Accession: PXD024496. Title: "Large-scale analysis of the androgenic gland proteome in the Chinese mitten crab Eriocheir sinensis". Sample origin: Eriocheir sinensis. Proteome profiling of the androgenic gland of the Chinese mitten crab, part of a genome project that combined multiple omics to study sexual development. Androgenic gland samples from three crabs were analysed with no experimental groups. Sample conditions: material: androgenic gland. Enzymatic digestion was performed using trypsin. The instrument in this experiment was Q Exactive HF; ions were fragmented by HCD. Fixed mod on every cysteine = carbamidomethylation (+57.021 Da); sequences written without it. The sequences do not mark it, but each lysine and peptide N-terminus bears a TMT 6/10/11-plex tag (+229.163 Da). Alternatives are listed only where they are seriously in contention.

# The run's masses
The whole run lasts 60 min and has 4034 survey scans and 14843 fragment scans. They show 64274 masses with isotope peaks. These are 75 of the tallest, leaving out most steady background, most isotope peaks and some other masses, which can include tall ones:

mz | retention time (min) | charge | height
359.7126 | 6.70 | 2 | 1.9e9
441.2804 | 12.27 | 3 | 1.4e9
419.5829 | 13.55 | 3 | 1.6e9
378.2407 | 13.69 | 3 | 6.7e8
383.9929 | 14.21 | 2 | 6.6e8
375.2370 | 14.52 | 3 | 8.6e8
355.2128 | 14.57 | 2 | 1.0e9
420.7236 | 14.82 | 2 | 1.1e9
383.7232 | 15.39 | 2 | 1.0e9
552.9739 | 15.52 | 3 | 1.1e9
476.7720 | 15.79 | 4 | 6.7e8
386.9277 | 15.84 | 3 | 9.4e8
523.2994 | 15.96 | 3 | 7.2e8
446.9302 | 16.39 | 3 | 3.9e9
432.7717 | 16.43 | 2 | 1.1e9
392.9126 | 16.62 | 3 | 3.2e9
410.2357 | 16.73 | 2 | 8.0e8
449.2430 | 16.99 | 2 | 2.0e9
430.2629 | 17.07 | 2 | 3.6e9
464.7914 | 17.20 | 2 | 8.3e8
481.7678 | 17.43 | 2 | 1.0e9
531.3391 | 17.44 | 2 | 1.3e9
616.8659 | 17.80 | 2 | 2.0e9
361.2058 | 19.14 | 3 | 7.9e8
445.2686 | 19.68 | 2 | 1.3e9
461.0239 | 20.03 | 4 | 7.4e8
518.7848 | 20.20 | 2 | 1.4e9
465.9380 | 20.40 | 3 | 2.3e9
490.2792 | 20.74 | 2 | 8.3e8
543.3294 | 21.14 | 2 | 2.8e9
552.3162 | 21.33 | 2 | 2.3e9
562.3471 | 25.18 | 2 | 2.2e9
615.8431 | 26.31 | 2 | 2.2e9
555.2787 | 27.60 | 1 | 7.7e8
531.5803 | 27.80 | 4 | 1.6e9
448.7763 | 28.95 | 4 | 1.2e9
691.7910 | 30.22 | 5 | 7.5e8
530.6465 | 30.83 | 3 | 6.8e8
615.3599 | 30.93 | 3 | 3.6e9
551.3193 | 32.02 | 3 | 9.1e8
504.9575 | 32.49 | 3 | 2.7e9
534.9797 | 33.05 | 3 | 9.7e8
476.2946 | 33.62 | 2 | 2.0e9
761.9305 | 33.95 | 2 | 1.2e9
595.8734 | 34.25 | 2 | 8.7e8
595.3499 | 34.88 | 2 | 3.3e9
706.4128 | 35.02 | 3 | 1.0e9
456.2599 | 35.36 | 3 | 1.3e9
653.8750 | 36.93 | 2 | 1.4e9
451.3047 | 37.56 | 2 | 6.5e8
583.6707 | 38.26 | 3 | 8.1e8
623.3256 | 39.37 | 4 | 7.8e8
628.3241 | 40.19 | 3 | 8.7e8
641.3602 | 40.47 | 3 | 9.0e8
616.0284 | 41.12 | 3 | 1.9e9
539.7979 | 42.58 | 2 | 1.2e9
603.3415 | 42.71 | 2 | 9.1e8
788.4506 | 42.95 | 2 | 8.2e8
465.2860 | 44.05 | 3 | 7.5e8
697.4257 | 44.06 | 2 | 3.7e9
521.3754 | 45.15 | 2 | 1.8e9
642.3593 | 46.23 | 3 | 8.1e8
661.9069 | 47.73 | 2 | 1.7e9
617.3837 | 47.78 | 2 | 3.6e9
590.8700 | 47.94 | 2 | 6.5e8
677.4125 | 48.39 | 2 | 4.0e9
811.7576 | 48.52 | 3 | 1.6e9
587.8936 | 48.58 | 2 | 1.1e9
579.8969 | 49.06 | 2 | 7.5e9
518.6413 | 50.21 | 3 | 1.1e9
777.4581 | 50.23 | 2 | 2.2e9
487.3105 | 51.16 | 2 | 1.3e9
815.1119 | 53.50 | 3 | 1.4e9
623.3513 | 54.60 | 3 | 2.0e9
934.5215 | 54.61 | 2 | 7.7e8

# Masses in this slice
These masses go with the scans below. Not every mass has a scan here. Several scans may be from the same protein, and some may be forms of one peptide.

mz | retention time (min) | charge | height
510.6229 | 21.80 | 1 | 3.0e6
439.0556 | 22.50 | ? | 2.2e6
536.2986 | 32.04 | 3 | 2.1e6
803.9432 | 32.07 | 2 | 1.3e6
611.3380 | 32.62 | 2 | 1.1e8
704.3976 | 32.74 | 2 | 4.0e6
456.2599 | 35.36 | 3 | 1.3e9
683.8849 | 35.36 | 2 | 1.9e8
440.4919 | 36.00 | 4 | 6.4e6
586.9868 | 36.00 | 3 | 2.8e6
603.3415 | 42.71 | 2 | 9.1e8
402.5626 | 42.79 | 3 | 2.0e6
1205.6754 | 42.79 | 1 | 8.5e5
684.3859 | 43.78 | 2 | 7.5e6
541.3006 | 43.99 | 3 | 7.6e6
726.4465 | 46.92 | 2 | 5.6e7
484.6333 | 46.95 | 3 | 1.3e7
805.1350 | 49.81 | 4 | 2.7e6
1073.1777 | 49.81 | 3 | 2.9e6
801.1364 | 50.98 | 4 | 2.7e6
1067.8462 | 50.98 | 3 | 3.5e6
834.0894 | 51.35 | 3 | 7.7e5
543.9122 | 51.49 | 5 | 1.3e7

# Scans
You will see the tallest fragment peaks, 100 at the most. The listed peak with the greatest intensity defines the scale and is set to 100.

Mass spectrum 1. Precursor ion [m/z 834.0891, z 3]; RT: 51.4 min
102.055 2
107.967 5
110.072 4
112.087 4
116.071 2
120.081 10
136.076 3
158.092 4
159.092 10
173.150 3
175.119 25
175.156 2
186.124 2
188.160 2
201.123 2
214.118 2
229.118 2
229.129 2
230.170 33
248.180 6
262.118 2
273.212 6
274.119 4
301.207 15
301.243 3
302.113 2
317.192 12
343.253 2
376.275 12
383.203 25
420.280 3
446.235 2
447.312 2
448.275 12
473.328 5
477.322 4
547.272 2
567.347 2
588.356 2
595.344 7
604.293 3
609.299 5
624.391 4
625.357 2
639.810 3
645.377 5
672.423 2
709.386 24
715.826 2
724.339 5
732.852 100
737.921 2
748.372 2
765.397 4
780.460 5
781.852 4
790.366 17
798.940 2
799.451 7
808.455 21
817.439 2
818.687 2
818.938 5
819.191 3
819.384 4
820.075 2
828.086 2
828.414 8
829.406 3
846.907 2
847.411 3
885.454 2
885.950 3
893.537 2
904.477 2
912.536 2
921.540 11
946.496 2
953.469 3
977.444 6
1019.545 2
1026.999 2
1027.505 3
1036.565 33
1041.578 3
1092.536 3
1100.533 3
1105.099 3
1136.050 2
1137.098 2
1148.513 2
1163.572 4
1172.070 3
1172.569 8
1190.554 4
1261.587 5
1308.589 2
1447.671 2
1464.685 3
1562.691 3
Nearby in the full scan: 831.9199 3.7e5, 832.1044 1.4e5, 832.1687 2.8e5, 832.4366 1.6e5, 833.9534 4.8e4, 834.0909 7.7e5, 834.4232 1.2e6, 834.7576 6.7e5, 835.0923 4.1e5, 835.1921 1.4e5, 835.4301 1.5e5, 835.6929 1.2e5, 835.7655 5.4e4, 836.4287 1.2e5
Assignments:
175.119	y1 +R
317.192	y3 +AA
446.235	y4 +E
609.299	y5 +Y
765.397	y6 +R
383.203	y6++
547.272	y9++ +VND
604.293	y10++ +N
639.810	y11++ +A
1464.685	y12 +W
732.852	y12++
790.366	y13++ +N(deam)
846.907	y14++ +I
953.469	y16++ +NV
1026.999	y17++ +F
1100.533	y18++ +F
301.207	b1 +A
448.275	b2 +F
595.344	b3 +F
709.386	b4 +N
808.455	b5 +V
921.540	b6 +I
1036.565	b7 +N(deam)
1092.536	b16++
1163.572	b18++ +AA
158.092	y1-NH3
229.129	y2-NH3
748.372	y6-NH3
977.444	y8-NH3
1190.554	y10-NH3
1261.587	y11-NH3
1447.671	y12-NH3
724.339	y12-NH3++
1562.691	y13-NH3
781.852	y13-NH3++
1019.545	b7-NH3
273.212	a1
420.280	a2
567.347	a3
780.460	a5
828.086	precursor-H2O+++
828.414	precursor-NH3+++
186.124	int. NV-CO
201.123	int. IN(deam)-CO
214.118	int. NV
229.118	int. IN(deam)
262.118	int. FN
274.119	int. N(deam)W-CO
302.113	int. N(deam)W
102.055	immonium E
112.087	immonium R-NH3
120.081	immonium F
136.076	immonium Y
159.092	immonium W
230.170	whole tag
847.411	y14++ iso1
1027.505	y17++ iso1
Putative IDs:
1. AFFNVIN(deam)WANVNDRYEAAR (99%)
Source protein: superoxide dismutase (MnSOD, I6LKW8, Eriocheir sinensis)

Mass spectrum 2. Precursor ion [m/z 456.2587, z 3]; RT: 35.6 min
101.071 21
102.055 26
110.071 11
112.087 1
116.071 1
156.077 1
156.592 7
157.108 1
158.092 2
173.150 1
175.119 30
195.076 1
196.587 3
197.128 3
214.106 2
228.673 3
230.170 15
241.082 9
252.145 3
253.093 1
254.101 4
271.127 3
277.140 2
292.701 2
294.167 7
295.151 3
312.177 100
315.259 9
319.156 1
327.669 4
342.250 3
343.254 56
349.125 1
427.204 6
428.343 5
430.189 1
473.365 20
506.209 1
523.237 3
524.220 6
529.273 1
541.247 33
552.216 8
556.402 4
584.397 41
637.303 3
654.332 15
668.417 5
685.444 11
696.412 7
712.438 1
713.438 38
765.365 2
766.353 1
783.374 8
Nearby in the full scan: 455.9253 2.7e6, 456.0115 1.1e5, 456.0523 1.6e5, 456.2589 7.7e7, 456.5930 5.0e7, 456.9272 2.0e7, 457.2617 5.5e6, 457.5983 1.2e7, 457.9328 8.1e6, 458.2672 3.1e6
Assignments:
175.119	y1 +R
312.177	y2 +H
156.592	y2++
427.204	y3 +D
214.106	y3++
541.247	y4 +N
271.127	y4++
654.332	y5 +L
327.669	y5++
783.374	y6 +E
343.254	b1 +L
584.397	b3 +LQ
713.438	b4 +E
157.108	y1-H2O
158.092	y1-NH3
294.167	y2-H2O
295.151	y2-NH3
523.237	y4-H2O
524.220	y4-NH3
637.303	y5-NH3
319.156	y5-NH3++
765.365	y6-H2O
766.353	y6-NH3
696.412	b4-NH3
315.259	a1
428.343	a2
556.402	a3
685.444	a4
253.093	int. DH
101.071	immonium Q
102.055	immonium E
110.071	immonium H
112.087	immonium R-NH3
230.170	whole tag
Putative IDs:
1. LLQELNDHR (98%)
Source protein: Hemocyanin subunit 6 (K4EJG5, Eriocheir sinensis)

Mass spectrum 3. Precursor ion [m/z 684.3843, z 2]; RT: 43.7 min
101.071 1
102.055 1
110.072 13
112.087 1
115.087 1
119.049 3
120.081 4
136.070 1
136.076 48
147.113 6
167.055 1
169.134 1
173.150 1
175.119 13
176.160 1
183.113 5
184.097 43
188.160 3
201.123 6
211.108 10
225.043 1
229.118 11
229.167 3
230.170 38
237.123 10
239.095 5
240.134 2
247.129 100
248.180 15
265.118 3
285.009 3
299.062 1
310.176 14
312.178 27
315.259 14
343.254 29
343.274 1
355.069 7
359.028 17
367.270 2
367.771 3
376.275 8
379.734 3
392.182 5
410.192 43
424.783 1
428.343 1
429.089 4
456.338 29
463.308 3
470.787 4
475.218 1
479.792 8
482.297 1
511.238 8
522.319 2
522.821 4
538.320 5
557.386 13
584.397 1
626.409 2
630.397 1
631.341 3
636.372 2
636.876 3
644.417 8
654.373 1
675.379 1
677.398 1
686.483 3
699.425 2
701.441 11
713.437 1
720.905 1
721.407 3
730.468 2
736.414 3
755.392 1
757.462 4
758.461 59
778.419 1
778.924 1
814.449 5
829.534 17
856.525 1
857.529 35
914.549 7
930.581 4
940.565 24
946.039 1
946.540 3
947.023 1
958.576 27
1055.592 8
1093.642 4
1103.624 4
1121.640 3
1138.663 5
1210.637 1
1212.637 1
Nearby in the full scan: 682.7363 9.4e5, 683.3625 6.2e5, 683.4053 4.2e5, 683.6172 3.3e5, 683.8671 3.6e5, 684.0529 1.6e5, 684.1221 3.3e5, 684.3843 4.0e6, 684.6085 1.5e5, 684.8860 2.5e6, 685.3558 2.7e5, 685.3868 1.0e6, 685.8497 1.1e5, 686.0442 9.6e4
Assignments:
175.119	y1 +R
312.178	y2 +H
343.254	b1 +L
456.338	b2 +L
584.397	b3 +Q
713.437	b4 +E
940.565	b6 +LN
1055.592	b7 +D
315.259	a1
428.343	a2
101.071	immonium Q
102.055	immonium E
110.072	immonium H
112.087	immonium R-NH3
230.170	whole tag
Putative IDs:
1. LLQELNDHR with an M+1 precursor (98%)
Source protein: Hemocyanin subunit 6 (K4EJG5, Eriocheir sinensis)

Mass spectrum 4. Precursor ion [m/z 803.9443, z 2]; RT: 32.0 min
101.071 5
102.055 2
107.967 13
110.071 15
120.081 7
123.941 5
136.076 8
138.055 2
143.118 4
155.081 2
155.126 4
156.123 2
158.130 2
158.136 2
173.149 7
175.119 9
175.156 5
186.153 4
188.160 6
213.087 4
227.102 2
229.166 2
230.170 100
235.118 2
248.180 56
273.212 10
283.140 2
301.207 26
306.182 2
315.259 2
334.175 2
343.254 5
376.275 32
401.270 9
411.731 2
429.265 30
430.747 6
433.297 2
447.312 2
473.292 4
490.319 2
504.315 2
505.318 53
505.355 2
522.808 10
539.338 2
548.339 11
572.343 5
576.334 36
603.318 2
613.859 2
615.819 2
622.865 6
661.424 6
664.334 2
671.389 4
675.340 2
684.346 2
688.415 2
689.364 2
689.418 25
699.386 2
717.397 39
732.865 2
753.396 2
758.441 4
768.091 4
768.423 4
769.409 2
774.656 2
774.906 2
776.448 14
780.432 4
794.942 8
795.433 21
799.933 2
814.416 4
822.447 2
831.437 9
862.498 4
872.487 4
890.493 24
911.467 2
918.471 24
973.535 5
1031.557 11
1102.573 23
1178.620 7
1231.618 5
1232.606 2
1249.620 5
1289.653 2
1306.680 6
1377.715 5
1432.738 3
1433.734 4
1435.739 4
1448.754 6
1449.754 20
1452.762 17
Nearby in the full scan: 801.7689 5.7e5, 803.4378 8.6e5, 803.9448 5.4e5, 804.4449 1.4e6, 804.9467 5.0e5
Assignments:
376.275	y1 +K
505.318	y2 +E
717.397	y4 +PD
831.437	y5 +N
918.471	y6 +S
1031.557	y7 +I
1178.620	y8 +F
1306.680	y9 +Q
301.207	b1 +A
429.265	b2 +Q
576.334	b3 +F
689.418	b4 +I
776.448	b5 +S
890.493	b6 +N
1102.573	b8 +PD
1231.618	b9 +E
603.318	y3-NH3
699.386	y4-H2O
814.416	y5-NH3
1289.653	y9-NH3
758.441	b5-H2O
872.487	b6-H2O
273.212	a1
401.270	a2
548.339	a3
661.424	a4
862.498	a6
794.942	precursor-H2O++
795.433	precursor-NH3++
213.087	int. PD
101.071	immonium Q
102.055	immonium E
120.081	immonium F
230.170	whole tag
Putative IDs:
1. AQFISNPDEK (99%)
Source protein: Sarcoplasmic calcium-binding protein variant b (SCPb, A0A0B5JGW7, Eriocheir sinensis)

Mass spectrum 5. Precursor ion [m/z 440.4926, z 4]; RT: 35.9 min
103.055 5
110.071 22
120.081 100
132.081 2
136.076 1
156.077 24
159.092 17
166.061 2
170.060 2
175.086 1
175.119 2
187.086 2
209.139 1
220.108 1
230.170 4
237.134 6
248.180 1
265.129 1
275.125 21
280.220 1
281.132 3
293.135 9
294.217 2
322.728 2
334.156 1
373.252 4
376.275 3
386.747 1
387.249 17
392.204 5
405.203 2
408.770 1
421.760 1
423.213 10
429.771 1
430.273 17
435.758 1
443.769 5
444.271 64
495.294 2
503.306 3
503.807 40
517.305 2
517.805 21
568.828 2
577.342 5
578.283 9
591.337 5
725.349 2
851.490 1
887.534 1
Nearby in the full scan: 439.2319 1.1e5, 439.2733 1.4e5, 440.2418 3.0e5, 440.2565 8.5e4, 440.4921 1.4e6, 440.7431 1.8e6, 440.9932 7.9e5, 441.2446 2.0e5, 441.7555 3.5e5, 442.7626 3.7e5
Assignments:
156.077	y1 +H
293.135	y2 +H
392.204	y3 +V
578.283	y4 +W
725.349	y5 +F
294.217	b1++ +K
322.728	b2++ +G
387.249	b3++ +E
887.534	b4 +N
444.271	b4++
517.805	b5++ +F
591.337	b6++ +F
275.125	y2-H2O
435.758	b4-NH3++
209.139	int. VH-CO
237.134	int. VH
334.156	int. FW
423.213	int. WVH
110.071	immonium H
120.081	immonium F
159.092	immonium W
230.170	whole tag
Putative IDs:
1. KGENFFWVHH (99%)
Source protein: Hemocyanin subunit 6 (K4EJG5, Eriocheir sinensis)

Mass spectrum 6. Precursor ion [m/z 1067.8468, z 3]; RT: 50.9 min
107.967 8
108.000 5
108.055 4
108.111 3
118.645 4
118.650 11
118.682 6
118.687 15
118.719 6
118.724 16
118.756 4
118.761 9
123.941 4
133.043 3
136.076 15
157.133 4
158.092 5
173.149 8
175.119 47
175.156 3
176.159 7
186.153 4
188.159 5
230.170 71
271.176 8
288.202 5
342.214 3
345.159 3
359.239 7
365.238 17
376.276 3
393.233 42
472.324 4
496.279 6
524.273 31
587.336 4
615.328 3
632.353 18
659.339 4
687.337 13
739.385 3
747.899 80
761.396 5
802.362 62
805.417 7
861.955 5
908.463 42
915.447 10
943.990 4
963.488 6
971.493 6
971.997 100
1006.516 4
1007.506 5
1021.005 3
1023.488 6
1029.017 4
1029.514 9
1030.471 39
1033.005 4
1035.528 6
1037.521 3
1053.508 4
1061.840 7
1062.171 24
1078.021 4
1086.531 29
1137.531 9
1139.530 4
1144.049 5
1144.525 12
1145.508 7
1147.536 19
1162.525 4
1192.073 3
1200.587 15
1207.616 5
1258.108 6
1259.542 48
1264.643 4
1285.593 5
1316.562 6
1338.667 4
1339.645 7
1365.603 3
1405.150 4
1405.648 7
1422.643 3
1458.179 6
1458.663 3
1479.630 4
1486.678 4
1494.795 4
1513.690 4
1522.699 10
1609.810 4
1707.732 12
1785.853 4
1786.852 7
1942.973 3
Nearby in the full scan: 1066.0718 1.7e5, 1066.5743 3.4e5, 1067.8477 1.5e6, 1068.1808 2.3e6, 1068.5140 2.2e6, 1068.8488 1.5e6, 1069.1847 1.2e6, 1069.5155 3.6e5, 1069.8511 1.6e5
Assignments:
175.119	y1 +R
288.202	y2 +L
359.239	y3 +A
472.324	y4 +L
632.353	y5 +C
761.396	y6 +E
908.463	y7 +F
1023.488	y8 +D
1137.531	y9 +N
1494.795	y10 +K
747.899	y10++
1609.810	y11 +D
805.417	y11++
861.955	y12++ +L
1942.973	y14 +GY
971.997	y14++
1029.514	y15++ +N(deam)
1086.531	y16++ +N
1144.049	y17++ +D
1200.587	y18++ +I
1258.108	y19++ +D
1405.150	y21++ +MY
393.233	b1 +Y
524.273	b2 +M
687.337	b3 +Y
802.362	b4 +D
915.447	b5 +I
1030.471	b6 +D
1144.525	b7 +N
1259.542	b8 +N(deam)
1316.562	b9 +G
1479.630	b10 +Y
1707.732	b12 +LD
1033.005	b13++ +K
1147.536	b15++ +ND
1285.593	b17++ +FE
1365.603	b18++ +C
158.092	y1-NH3
271.176	y2-NH3
342.214	y3-NH3
615.328	y5-NH3
739.385	y10-NH3++
963.488	y14-NH3++
1021.005	y15-NH3++
1078.021	y16-NH3++
1192.073	y18-NH3++
365.238	a1
496.279	a2
659.339	a3
1061.840	precursor-H2O+++
1062.171	precursor-NH3+++
345.159	int. CLA
587.336	int. DKN
133.043	immonium C(cam)
136.076	immonium Y
230.170	whole tag
1405.648	y21++ iso1
Putative IDs:
1. YMYDIDNN(deam)GYLDKNDFECLALR (98%)
Source protein: Sarcoplasmic calcium-binding protein variant b (SCPb, A0A0B5JGW7, Eriocheir sinensis)

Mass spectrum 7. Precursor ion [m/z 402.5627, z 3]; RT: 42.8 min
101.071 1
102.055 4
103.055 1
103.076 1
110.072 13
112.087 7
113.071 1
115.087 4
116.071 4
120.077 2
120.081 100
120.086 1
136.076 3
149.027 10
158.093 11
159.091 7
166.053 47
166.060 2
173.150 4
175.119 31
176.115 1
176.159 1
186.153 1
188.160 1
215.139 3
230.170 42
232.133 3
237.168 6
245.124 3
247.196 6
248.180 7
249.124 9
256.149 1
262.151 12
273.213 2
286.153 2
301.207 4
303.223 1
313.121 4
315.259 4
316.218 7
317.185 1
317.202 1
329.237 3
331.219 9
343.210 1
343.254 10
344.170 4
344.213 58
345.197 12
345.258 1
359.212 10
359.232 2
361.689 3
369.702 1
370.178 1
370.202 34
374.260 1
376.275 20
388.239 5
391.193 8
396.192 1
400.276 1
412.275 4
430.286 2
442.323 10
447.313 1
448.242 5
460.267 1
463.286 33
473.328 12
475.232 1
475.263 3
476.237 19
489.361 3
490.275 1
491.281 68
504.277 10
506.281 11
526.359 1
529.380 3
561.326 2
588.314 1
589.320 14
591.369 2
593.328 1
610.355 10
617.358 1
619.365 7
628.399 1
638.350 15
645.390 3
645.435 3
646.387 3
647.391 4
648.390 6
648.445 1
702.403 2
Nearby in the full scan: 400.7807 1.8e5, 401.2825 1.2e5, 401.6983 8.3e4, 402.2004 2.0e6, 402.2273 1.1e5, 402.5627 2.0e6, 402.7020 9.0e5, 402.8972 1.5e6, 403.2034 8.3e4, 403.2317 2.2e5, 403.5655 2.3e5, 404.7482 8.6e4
Assignments:
175.119	y1 +R
262.151	y2 +S
391.193	y3 +E
504.277	y4 +L
617.358	y5 +I
345.197	b1 +D
476.237	b2 +M
589.320	b3 +L
702.403	b4 +I
158.093	y1-NH3
245.124	y2-NH3
317.202	a1
448.242	a2
561.326	a3
102.055	immonium E
112.087	immonium R-NH3
230.170	whole tag
Putative IDs:
1. DMLILESR (99%)
Source protein: Hemocyanin subunit 6 (K4EJG5, Eriocheir sinensis)

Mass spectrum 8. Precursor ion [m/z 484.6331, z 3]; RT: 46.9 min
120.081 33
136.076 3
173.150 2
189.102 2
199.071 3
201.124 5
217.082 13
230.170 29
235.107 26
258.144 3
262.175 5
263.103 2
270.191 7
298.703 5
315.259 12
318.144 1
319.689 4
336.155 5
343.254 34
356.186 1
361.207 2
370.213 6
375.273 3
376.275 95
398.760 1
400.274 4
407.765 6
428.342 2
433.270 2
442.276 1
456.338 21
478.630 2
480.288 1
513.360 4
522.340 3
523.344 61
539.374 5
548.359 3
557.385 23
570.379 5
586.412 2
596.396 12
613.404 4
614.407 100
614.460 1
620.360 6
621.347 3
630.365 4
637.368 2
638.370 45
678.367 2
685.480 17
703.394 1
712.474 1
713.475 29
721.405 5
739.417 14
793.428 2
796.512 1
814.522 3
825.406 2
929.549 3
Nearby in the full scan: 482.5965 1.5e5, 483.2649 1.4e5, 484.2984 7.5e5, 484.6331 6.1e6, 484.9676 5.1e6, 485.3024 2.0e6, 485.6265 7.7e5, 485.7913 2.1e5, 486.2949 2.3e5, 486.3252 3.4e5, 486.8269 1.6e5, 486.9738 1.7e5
Assignments:
376.275	y1 +K
523.344	y2 +F
262.175	y2++
638.370	y3 +N(deam)
319.689	y3++
739.417	y4 +T
370.213	y4++
343.254	b1 +I
456.338	b2 +I
557.385	b3 +T
614.407	b4 +G
713.475	b5 +V
814.522	b6 +T
929.549	b7 +N(deam)
620.360	y3-H2O
621.347	y3-NH3
721.405	y4-H2O
361.207	y4-H2O++
539.374	b3-H2O
596.396	b4-H2O
796.512	b6-H2O
315.259	a1
428.342	a2
586.412	a4
685.480	a5
478.630	precursor-H2O+++
199.071	int. TN(deam)-H2O
201.124	int. VT
217.082	int. TN(deam)
235.107	int. N(deam)F-CO
258.144	int. TGV
263.103	int. N(deam)F
120.081	immonium F
230.170	whole tag
Putative IDs:
1. IITGVTN(deam)FK (99%)
Source protein: Hemocyanin subunit 6 (K4EJG5, Eriocheir sinensis)

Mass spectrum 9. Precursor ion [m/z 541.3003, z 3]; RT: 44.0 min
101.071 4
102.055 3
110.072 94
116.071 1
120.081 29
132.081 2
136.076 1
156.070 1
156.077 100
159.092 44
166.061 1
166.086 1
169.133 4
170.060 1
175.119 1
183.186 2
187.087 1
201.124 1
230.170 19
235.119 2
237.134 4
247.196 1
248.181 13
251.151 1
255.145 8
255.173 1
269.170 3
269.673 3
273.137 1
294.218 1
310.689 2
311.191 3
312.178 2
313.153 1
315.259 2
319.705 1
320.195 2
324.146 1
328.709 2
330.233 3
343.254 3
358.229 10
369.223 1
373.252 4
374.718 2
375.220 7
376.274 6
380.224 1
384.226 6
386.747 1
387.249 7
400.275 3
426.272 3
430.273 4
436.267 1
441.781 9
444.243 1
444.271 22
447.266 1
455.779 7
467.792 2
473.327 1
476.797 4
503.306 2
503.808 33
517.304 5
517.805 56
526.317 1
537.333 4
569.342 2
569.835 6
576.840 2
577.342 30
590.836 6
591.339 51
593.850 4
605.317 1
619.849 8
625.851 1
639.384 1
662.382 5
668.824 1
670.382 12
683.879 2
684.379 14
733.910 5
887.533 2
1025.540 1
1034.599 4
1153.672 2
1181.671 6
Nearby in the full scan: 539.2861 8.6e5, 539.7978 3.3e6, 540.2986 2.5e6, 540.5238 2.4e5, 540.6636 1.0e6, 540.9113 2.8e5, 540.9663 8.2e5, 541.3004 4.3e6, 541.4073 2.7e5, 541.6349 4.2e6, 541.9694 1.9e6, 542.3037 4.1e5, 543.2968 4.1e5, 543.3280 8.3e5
Relative to scan 5, the neutral mass is about 137.06 Da lighter. The peaks in common include scan 5's b1++, b3++, b4, b4++, b5++, b6++ and y1. Shifted by that mass: scan 5's y3 to 255.145 (y2 here).
Assignments:
156.077	y1 +H
255.145	y2 +V
294.218	b1++ +K
387.249	b3++ +GE
887.533	b4 +N
444.271	b4++
1034.599	b5 +F
517.805	b5++
1181.671	b6 +F
591.339	b6++
684.379	b7++ +W
733.910	b8++ +V
237.134	y2-H2O
1153.672	a6
102.055	immonium E
110.072	immonium H
120.081	immonium F
159.092	immonium W
230.170	whole tag
Putative IDs:
1. KGENFFWVH (99%)
Source protein: Hemocyanin subunit 6 (K4EJG5, Eriocheir sinensis)

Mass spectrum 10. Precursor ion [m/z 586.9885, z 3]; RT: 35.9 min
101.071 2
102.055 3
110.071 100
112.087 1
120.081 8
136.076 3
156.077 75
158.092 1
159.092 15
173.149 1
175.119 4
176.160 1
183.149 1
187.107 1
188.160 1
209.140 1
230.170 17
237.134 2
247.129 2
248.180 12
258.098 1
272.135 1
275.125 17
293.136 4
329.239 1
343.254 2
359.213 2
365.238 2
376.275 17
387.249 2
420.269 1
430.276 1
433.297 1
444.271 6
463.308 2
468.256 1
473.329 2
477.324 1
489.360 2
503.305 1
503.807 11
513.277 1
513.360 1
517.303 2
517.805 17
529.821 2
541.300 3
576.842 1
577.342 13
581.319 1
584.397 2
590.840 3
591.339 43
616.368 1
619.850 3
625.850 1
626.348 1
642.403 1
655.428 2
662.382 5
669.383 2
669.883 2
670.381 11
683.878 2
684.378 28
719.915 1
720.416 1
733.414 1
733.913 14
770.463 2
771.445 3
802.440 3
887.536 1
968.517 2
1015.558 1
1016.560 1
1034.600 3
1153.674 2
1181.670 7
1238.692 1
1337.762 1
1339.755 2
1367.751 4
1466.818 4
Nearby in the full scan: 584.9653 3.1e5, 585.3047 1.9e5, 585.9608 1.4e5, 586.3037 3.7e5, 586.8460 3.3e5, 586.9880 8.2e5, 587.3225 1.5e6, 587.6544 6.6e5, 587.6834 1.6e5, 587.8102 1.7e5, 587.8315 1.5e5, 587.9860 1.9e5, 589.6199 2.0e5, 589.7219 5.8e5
Same neutral mass as scan 5, in a different charge state and at about the same time. The peaks in common include scan 5's b3++, b4, b4++, b5++, b6++, y1 and y2.
Assignments:
156.077	y1 +H
293.136	y2 +H
387.249	b3++ +KGE
887.536	b4 +N
444.271	b4++
1034.600	b5 +F
517.805	b5++
1181.670	b6 +F
591.339	b6++
1367.751	b7 +W
684.378	b7++
1466.818	b8 +V
733.913	b8++
802.440	b9++ +H
275.125	y2-H2O
1153.674	a6
1339.755	a7
209.140	int. VH-CO
237.134	int. VH
102.055	immonium E
110.071	immonium H
120.081	immonium F
159.092	immonium W
230.170	whole tag
Putative IDs:
1. KGENFFWVHH (98%)
Source protein: Hemocyanin subunit 6 (K4EJG5, Eriocheir sinensis)

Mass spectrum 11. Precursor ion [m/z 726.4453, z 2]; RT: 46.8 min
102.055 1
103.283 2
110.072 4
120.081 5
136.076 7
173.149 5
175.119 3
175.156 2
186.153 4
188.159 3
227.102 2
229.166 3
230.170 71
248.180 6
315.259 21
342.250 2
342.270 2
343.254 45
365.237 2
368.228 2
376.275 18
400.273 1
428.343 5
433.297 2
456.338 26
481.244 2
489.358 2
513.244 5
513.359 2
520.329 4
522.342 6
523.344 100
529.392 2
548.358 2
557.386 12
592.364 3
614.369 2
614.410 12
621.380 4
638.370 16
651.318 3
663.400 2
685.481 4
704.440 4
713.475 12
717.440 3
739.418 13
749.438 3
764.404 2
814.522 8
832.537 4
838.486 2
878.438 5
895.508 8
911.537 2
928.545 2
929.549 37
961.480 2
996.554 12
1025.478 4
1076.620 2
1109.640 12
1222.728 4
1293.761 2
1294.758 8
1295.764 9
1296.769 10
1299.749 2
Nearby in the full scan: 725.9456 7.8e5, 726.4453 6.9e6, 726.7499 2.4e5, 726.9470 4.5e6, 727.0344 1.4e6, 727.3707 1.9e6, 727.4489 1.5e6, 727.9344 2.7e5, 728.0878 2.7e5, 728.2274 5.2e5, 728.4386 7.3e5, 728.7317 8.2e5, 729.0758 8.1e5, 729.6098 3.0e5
The same neutral mass as scan 8, at another charge and at about the same time. Shared peaks include scan 8's b4, b5, b6, b7, y1, y2, y3 and y4.
Assignments:
376.275	y1 +K
523.344	y2 +F
638.370	y3 +N(deam)
739.418	y4 +T
838.486	y5 +V
895.508	y6 +G
996.554	y7 +T
1109.640	y8 +I
343.254	b1 +I
456.338	b2 +I
557.386	b3 +T
614.410	b4 +G
713.475	b5 +V
814.522	b6 +T
929.549	b7 +N(deam)
1076.620	b8 +F
911.537	b7-H2O
315.259	a1
428.343	a2
529.392	a3
685.481	a5
717.440	precursor-H2O++
120.081	immonium F
230.170	whole tag
Putative IDs:
1. IITGVTN(deam)FK (99%)
Source protein: Hemocyanin subunit 6 (K4EJG5, Eriocheir sinensis)

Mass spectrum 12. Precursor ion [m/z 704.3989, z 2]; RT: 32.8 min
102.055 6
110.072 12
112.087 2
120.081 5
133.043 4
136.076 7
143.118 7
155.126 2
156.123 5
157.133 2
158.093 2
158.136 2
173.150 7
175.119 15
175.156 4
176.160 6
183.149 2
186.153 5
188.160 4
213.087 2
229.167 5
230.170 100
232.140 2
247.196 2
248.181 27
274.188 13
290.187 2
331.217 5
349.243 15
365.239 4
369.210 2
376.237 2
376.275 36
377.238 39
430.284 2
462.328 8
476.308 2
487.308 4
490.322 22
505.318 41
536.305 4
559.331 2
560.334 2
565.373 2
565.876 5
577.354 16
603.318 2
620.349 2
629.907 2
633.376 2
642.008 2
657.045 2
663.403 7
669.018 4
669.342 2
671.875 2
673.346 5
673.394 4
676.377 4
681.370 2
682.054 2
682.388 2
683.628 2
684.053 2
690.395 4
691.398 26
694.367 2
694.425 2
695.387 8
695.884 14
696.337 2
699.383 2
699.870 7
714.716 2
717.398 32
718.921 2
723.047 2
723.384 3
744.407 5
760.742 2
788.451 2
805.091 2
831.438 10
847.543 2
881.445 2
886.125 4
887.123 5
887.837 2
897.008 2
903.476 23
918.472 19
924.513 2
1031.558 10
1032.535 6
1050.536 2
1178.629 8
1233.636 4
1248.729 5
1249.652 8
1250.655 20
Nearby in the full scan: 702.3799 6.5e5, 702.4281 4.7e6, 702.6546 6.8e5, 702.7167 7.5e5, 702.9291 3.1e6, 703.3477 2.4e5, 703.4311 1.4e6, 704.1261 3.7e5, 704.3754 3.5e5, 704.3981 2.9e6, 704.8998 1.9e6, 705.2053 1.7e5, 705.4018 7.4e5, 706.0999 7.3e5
Against scan 4, this peptide measures about 199.09 Da lighter. Shared peaks include that scan's y1, y2, y4, y5, y6 and y7. Shifted by that mass: that scan's b3 to 377.238 (b1 here), b4 to 490.322 (b2 here), b5 to 577.354 (b3 here), b6 to 691.398 (b4 here), b8 to 903.476 (b6 here).
Assignments:
376.275	y1 +K
505.318	y2 +E
620.349	y3 +D
717.398	y4 +P
831.438	y5 +N
918.472	y6 +S
1031.558	y7 +I
377.238	b1 +F
490.322	b2 +I
577.354	b3 +S
691.398	b4 +N
788.451	b5 +P
903.476	b6 +D
487.308	y2-H2O
603.318	y3-NH3
699.383	y4-H2O
349.243	a1
462.328	a2
663.403	a4
695.387	precursor-H2O++
695.884	precursor-NH3++
213.087	int. PD
102.055	immonium E
120.081	immonium F
230.170	whole tag
Putative IDs:
1. FISNPDEK (99%)
Source protein: Sarcoplasmic calcium-binding protein variant b (SCPb, A0A0B5JGW7, Eriocheir sinensis)

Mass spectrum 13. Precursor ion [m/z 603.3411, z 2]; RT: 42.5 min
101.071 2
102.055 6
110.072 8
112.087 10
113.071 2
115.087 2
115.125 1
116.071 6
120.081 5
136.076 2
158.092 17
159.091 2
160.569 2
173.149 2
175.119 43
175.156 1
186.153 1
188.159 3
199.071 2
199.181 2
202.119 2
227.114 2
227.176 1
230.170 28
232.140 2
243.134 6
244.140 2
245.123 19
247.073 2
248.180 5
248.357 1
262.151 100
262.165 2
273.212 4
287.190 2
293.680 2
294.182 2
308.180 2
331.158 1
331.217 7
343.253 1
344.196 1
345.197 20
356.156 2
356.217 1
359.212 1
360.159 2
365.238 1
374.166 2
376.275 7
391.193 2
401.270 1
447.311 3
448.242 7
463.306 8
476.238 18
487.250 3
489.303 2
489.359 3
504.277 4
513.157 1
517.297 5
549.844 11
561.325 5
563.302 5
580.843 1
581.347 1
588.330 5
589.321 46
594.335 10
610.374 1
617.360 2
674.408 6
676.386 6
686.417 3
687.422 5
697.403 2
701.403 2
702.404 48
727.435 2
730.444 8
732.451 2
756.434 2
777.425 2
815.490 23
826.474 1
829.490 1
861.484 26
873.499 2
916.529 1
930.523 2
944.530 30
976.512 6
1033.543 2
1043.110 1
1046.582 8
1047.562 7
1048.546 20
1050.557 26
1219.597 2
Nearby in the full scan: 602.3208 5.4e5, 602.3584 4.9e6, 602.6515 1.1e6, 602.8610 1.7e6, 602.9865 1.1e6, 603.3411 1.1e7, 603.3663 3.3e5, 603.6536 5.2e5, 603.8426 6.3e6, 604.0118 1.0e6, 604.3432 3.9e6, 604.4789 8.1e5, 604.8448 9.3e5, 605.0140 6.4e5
Same neutral mass as scan 7, at another charge and at about the same time. The peaks in common include scan 7's b2, b3, b4, y1, y2, y3, y4 and y5.
Assignments:
175.119	y1 +R
262.151	y2 +S
391.193	y3 +E
504.277	y4 +L
617.360	y5 +I
730.444	y6 +L
861.484	y7 +M
345.197	b1 +D
476.238	b2 +M
589.321	b3 +L
702.404	b4 +I
815.490	b5 +L
944.530	b6 +E
158.092	y1-NH3
244.140	y2-H2O
245.123	y2-NH3
374.166	y3-NH3
487.250	y4-NH3
448.242	a2
561.325	a3
674.408	a4
594.335	precursor-H2O++
199.181	int. LI-CO
227.176	int. LI
243.134	int. LE
356.217	int. ILE
102.055	immonium E
112.087	immonium R-NH3
230.170	whole tag
Putative IDs:
1. DMLILESR (99%)
Source protein: Hemocyanin subunit 6 (K4EJG5, Eriocheir sinensis)

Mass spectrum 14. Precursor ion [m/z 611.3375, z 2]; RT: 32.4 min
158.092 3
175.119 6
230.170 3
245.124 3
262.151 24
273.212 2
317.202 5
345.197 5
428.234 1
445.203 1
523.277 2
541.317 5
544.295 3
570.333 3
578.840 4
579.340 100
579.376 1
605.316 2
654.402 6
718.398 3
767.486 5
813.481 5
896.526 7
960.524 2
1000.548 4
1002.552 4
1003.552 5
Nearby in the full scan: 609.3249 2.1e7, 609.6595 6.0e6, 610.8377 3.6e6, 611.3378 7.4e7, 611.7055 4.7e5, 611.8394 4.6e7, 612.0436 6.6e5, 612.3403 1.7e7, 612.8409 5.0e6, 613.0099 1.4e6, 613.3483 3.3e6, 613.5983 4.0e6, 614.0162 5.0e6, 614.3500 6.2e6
Compared with scan 13, the neutral mass is about 15.99 Da heavier. Recurring here: that scan's b1, y1 and y2. Shifted by that mass: that scan's b3 to 605.316, b4 to 718.398, b6 to 960.524.
Assignments:
175.119	y1 +R
262.151	y2 +S
345.197	b1 +D
605.316	b3 +M(ox)L
718.398	b4 +I
960.524	b6 +LE
158.092	y1-NH3
245.124	y2-NH3
813.481	y7-CH4SO
428.234	b2-CH4SO
541.317	b3-CH4SO
654.402	b4-CH4SO
767.486	b5-CH4SO
896.526	b6-CH4SO
317.202	a1
579.340	precursor-CH4SO++
230.170	whole tag
Putative IDs:
1. DM(ox)LILESR (99%)
Source protein: Hemocyanin subunit 6 (K4EJG5, Eriocheir sinensis)

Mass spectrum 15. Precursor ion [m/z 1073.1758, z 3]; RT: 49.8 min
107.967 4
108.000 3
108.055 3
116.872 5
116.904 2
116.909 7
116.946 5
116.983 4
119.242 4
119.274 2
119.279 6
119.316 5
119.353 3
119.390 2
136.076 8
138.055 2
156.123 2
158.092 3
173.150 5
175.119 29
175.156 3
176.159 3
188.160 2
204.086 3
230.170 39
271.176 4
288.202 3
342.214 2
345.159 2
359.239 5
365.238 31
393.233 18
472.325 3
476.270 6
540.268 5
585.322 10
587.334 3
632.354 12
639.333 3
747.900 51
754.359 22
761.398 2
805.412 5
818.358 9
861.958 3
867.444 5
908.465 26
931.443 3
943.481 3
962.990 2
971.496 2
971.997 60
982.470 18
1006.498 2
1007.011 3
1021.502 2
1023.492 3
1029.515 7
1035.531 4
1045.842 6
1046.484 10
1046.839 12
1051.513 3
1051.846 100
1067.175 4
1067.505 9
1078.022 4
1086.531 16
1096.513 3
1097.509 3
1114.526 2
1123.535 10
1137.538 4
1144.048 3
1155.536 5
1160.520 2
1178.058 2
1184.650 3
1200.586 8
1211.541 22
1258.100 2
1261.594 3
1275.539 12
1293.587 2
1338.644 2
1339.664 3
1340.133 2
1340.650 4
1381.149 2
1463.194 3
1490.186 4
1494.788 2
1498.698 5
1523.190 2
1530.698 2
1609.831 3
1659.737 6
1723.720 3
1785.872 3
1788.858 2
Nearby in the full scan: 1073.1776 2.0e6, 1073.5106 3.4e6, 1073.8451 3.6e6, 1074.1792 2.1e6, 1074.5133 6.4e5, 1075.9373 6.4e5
Relative to scan 6, this peptide measures about 15.99 Da heavier. The peaks in common include scan 6's y11++, y12++, y14++, y15++, y16++, y17++, y18++ and y19++. Shifted by that mass: that scan's b2 to 540.268, b4 to 818.358, b5 to 931.443, b7 to 1160.520, b8 to 1275.539.
Assignments:
175.119	y1 +R
288.202	y2 +L
359.239	y3 +A
472.325	y4 +L
632.354	y5 +C
761.398	y6 +E
908.465	y7 +F
1023.492	y8 +D
1137.538	y9 +N
1494.788	y10 +K
747.900	y10++
1609.831	y11 +D
805.412	y11++
861.958	y12++ +L
943.481	y13++ +Y
971.997	y14++ +G
1029.515	y15++ +N(deam)
1086.531	y16++ +N
1144.048	y17++ +D
1200.586	y18++ +I
1258.100	y19++ +D
393.233	b1 +Y
540.268	b2 +M(ox)
818.358	b4 +YD
931.443	b5 +I
1160.520	b7 +DN
1275.539	b8 +N(deam)
1723.720	b12
1155.536	b15++ +KND
1293.587	b17++ +FE
158.092	y1-NH3
271.176	y2-NH3
342.214	y3-NH3
962.990	y14-H2O++
1078.022	y16-NH3++
476.270	b2-CH4SO
639.333	b3-CH4SO
754.359	b4-CH4SO
867.444	b5-CH4SO
982.470	b6-CH4SO
1096.513	b7-CH4SO
1211.541	b8-CH4SO
1659.737	b12-CH4SO
365.238	a1
1051.846	precursor-CH4SO+++
1067.175	precursor-H2O+++
1067.505	precursor-NH3+++
345.159	int. CLA
587.334	int. DKN
136.076	immonium Y
230.170	whole tag
1097.509	b7-CH4SO iso1
Putative IDs:
1. YM(ox)YDIDNN(deam)GYLDKNDFECLALR (99%)
Source protein: Sarcoplasmic calcium-binding protein variant b (SCPb, A0A0B5JGW7, Eriocheir sinensis)

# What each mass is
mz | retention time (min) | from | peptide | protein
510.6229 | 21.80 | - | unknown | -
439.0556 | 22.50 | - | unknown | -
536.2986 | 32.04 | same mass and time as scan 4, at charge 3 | AQFISNPDEK | SCPb
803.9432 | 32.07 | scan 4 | AQFISNPDEK | SCPb
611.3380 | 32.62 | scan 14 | DM(ox)LILESR | Hemocyanin subunit 6 (K4EJG5)
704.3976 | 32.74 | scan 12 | FISNPDEK | SCPb
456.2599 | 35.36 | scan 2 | LLQELNDHR | Hemocyanin subunit 6 (K4EJG5)
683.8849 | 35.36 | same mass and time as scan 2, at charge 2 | LLQELNDHR | Hemocyanin subunit 6 (K4EJG5)
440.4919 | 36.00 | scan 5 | KGENFFWVHH | Hemocyanin subunit 6 (K4EJG5)
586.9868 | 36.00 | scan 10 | KGENFFWVHH | Hemocyanin subunit 6 (K4EJG5)
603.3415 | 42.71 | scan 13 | DMLILESR | Hemocyanin subunit 6 (K4EJG5)
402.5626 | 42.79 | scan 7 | DMLILESR | Hemocyanin subunit 6 (K4EJG5)
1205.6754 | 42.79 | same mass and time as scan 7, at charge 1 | DMLILESR | Hemocyanin subunit 6 (K4EJG5)
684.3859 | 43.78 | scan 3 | LLQELNDHR with an M+1 precursor | Hemocyanin subunit 6 (K4EJG5)
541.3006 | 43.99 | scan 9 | KGENFFWVH | Hemocyanin subunit 6 (K4EJG5)
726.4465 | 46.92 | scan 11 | IITGVTN(deam)FK | Hemocyanin subunit 6 (K4EJG5)
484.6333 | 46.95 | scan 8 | IITGVTN(deam)FK | Hemocyanin subunit 6 (K4EJG5)
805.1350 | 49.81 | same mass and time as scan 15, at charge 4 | YM(ox)YDIDNN(deam)GYLDKNDFECLALR | SCPb
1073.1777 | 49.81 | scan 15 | YM(ox)YDIDNN(deam)GYLDKNDFECLALR | SCPb
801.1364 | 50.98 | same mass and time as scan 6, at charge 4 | YMYDIDNN(deam)GYLDKNDFECLALR | SCPb
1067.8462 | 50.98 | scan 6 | YMYDIDNN(deam)GYLDKNDFECLALR | SCPb
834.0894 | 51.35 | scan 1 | AFFNVIN(deam)WANVNDRYEAAR | MnSOD
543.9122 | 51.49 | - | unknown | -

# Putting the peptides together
- Scans 2, 3, 5, 7, 8, 9, 10, 11, 13 and 14: 5 peptides of Hemocyanin subunit 6 (K4EJG5, Eriocheir sinensis). These scans cover residues 90-98, 251-260, 323-330 and 668-676 of its 688 residues.
- Scans 4, 6, 12 and 15: 3 peptides of Sarcoplasmic calcium-binding protein variant b (SCPb, A0A0B5JGW7, Eriocheir sinensis). These scans cover residues 15-36 and 170-179 of its 193 residues.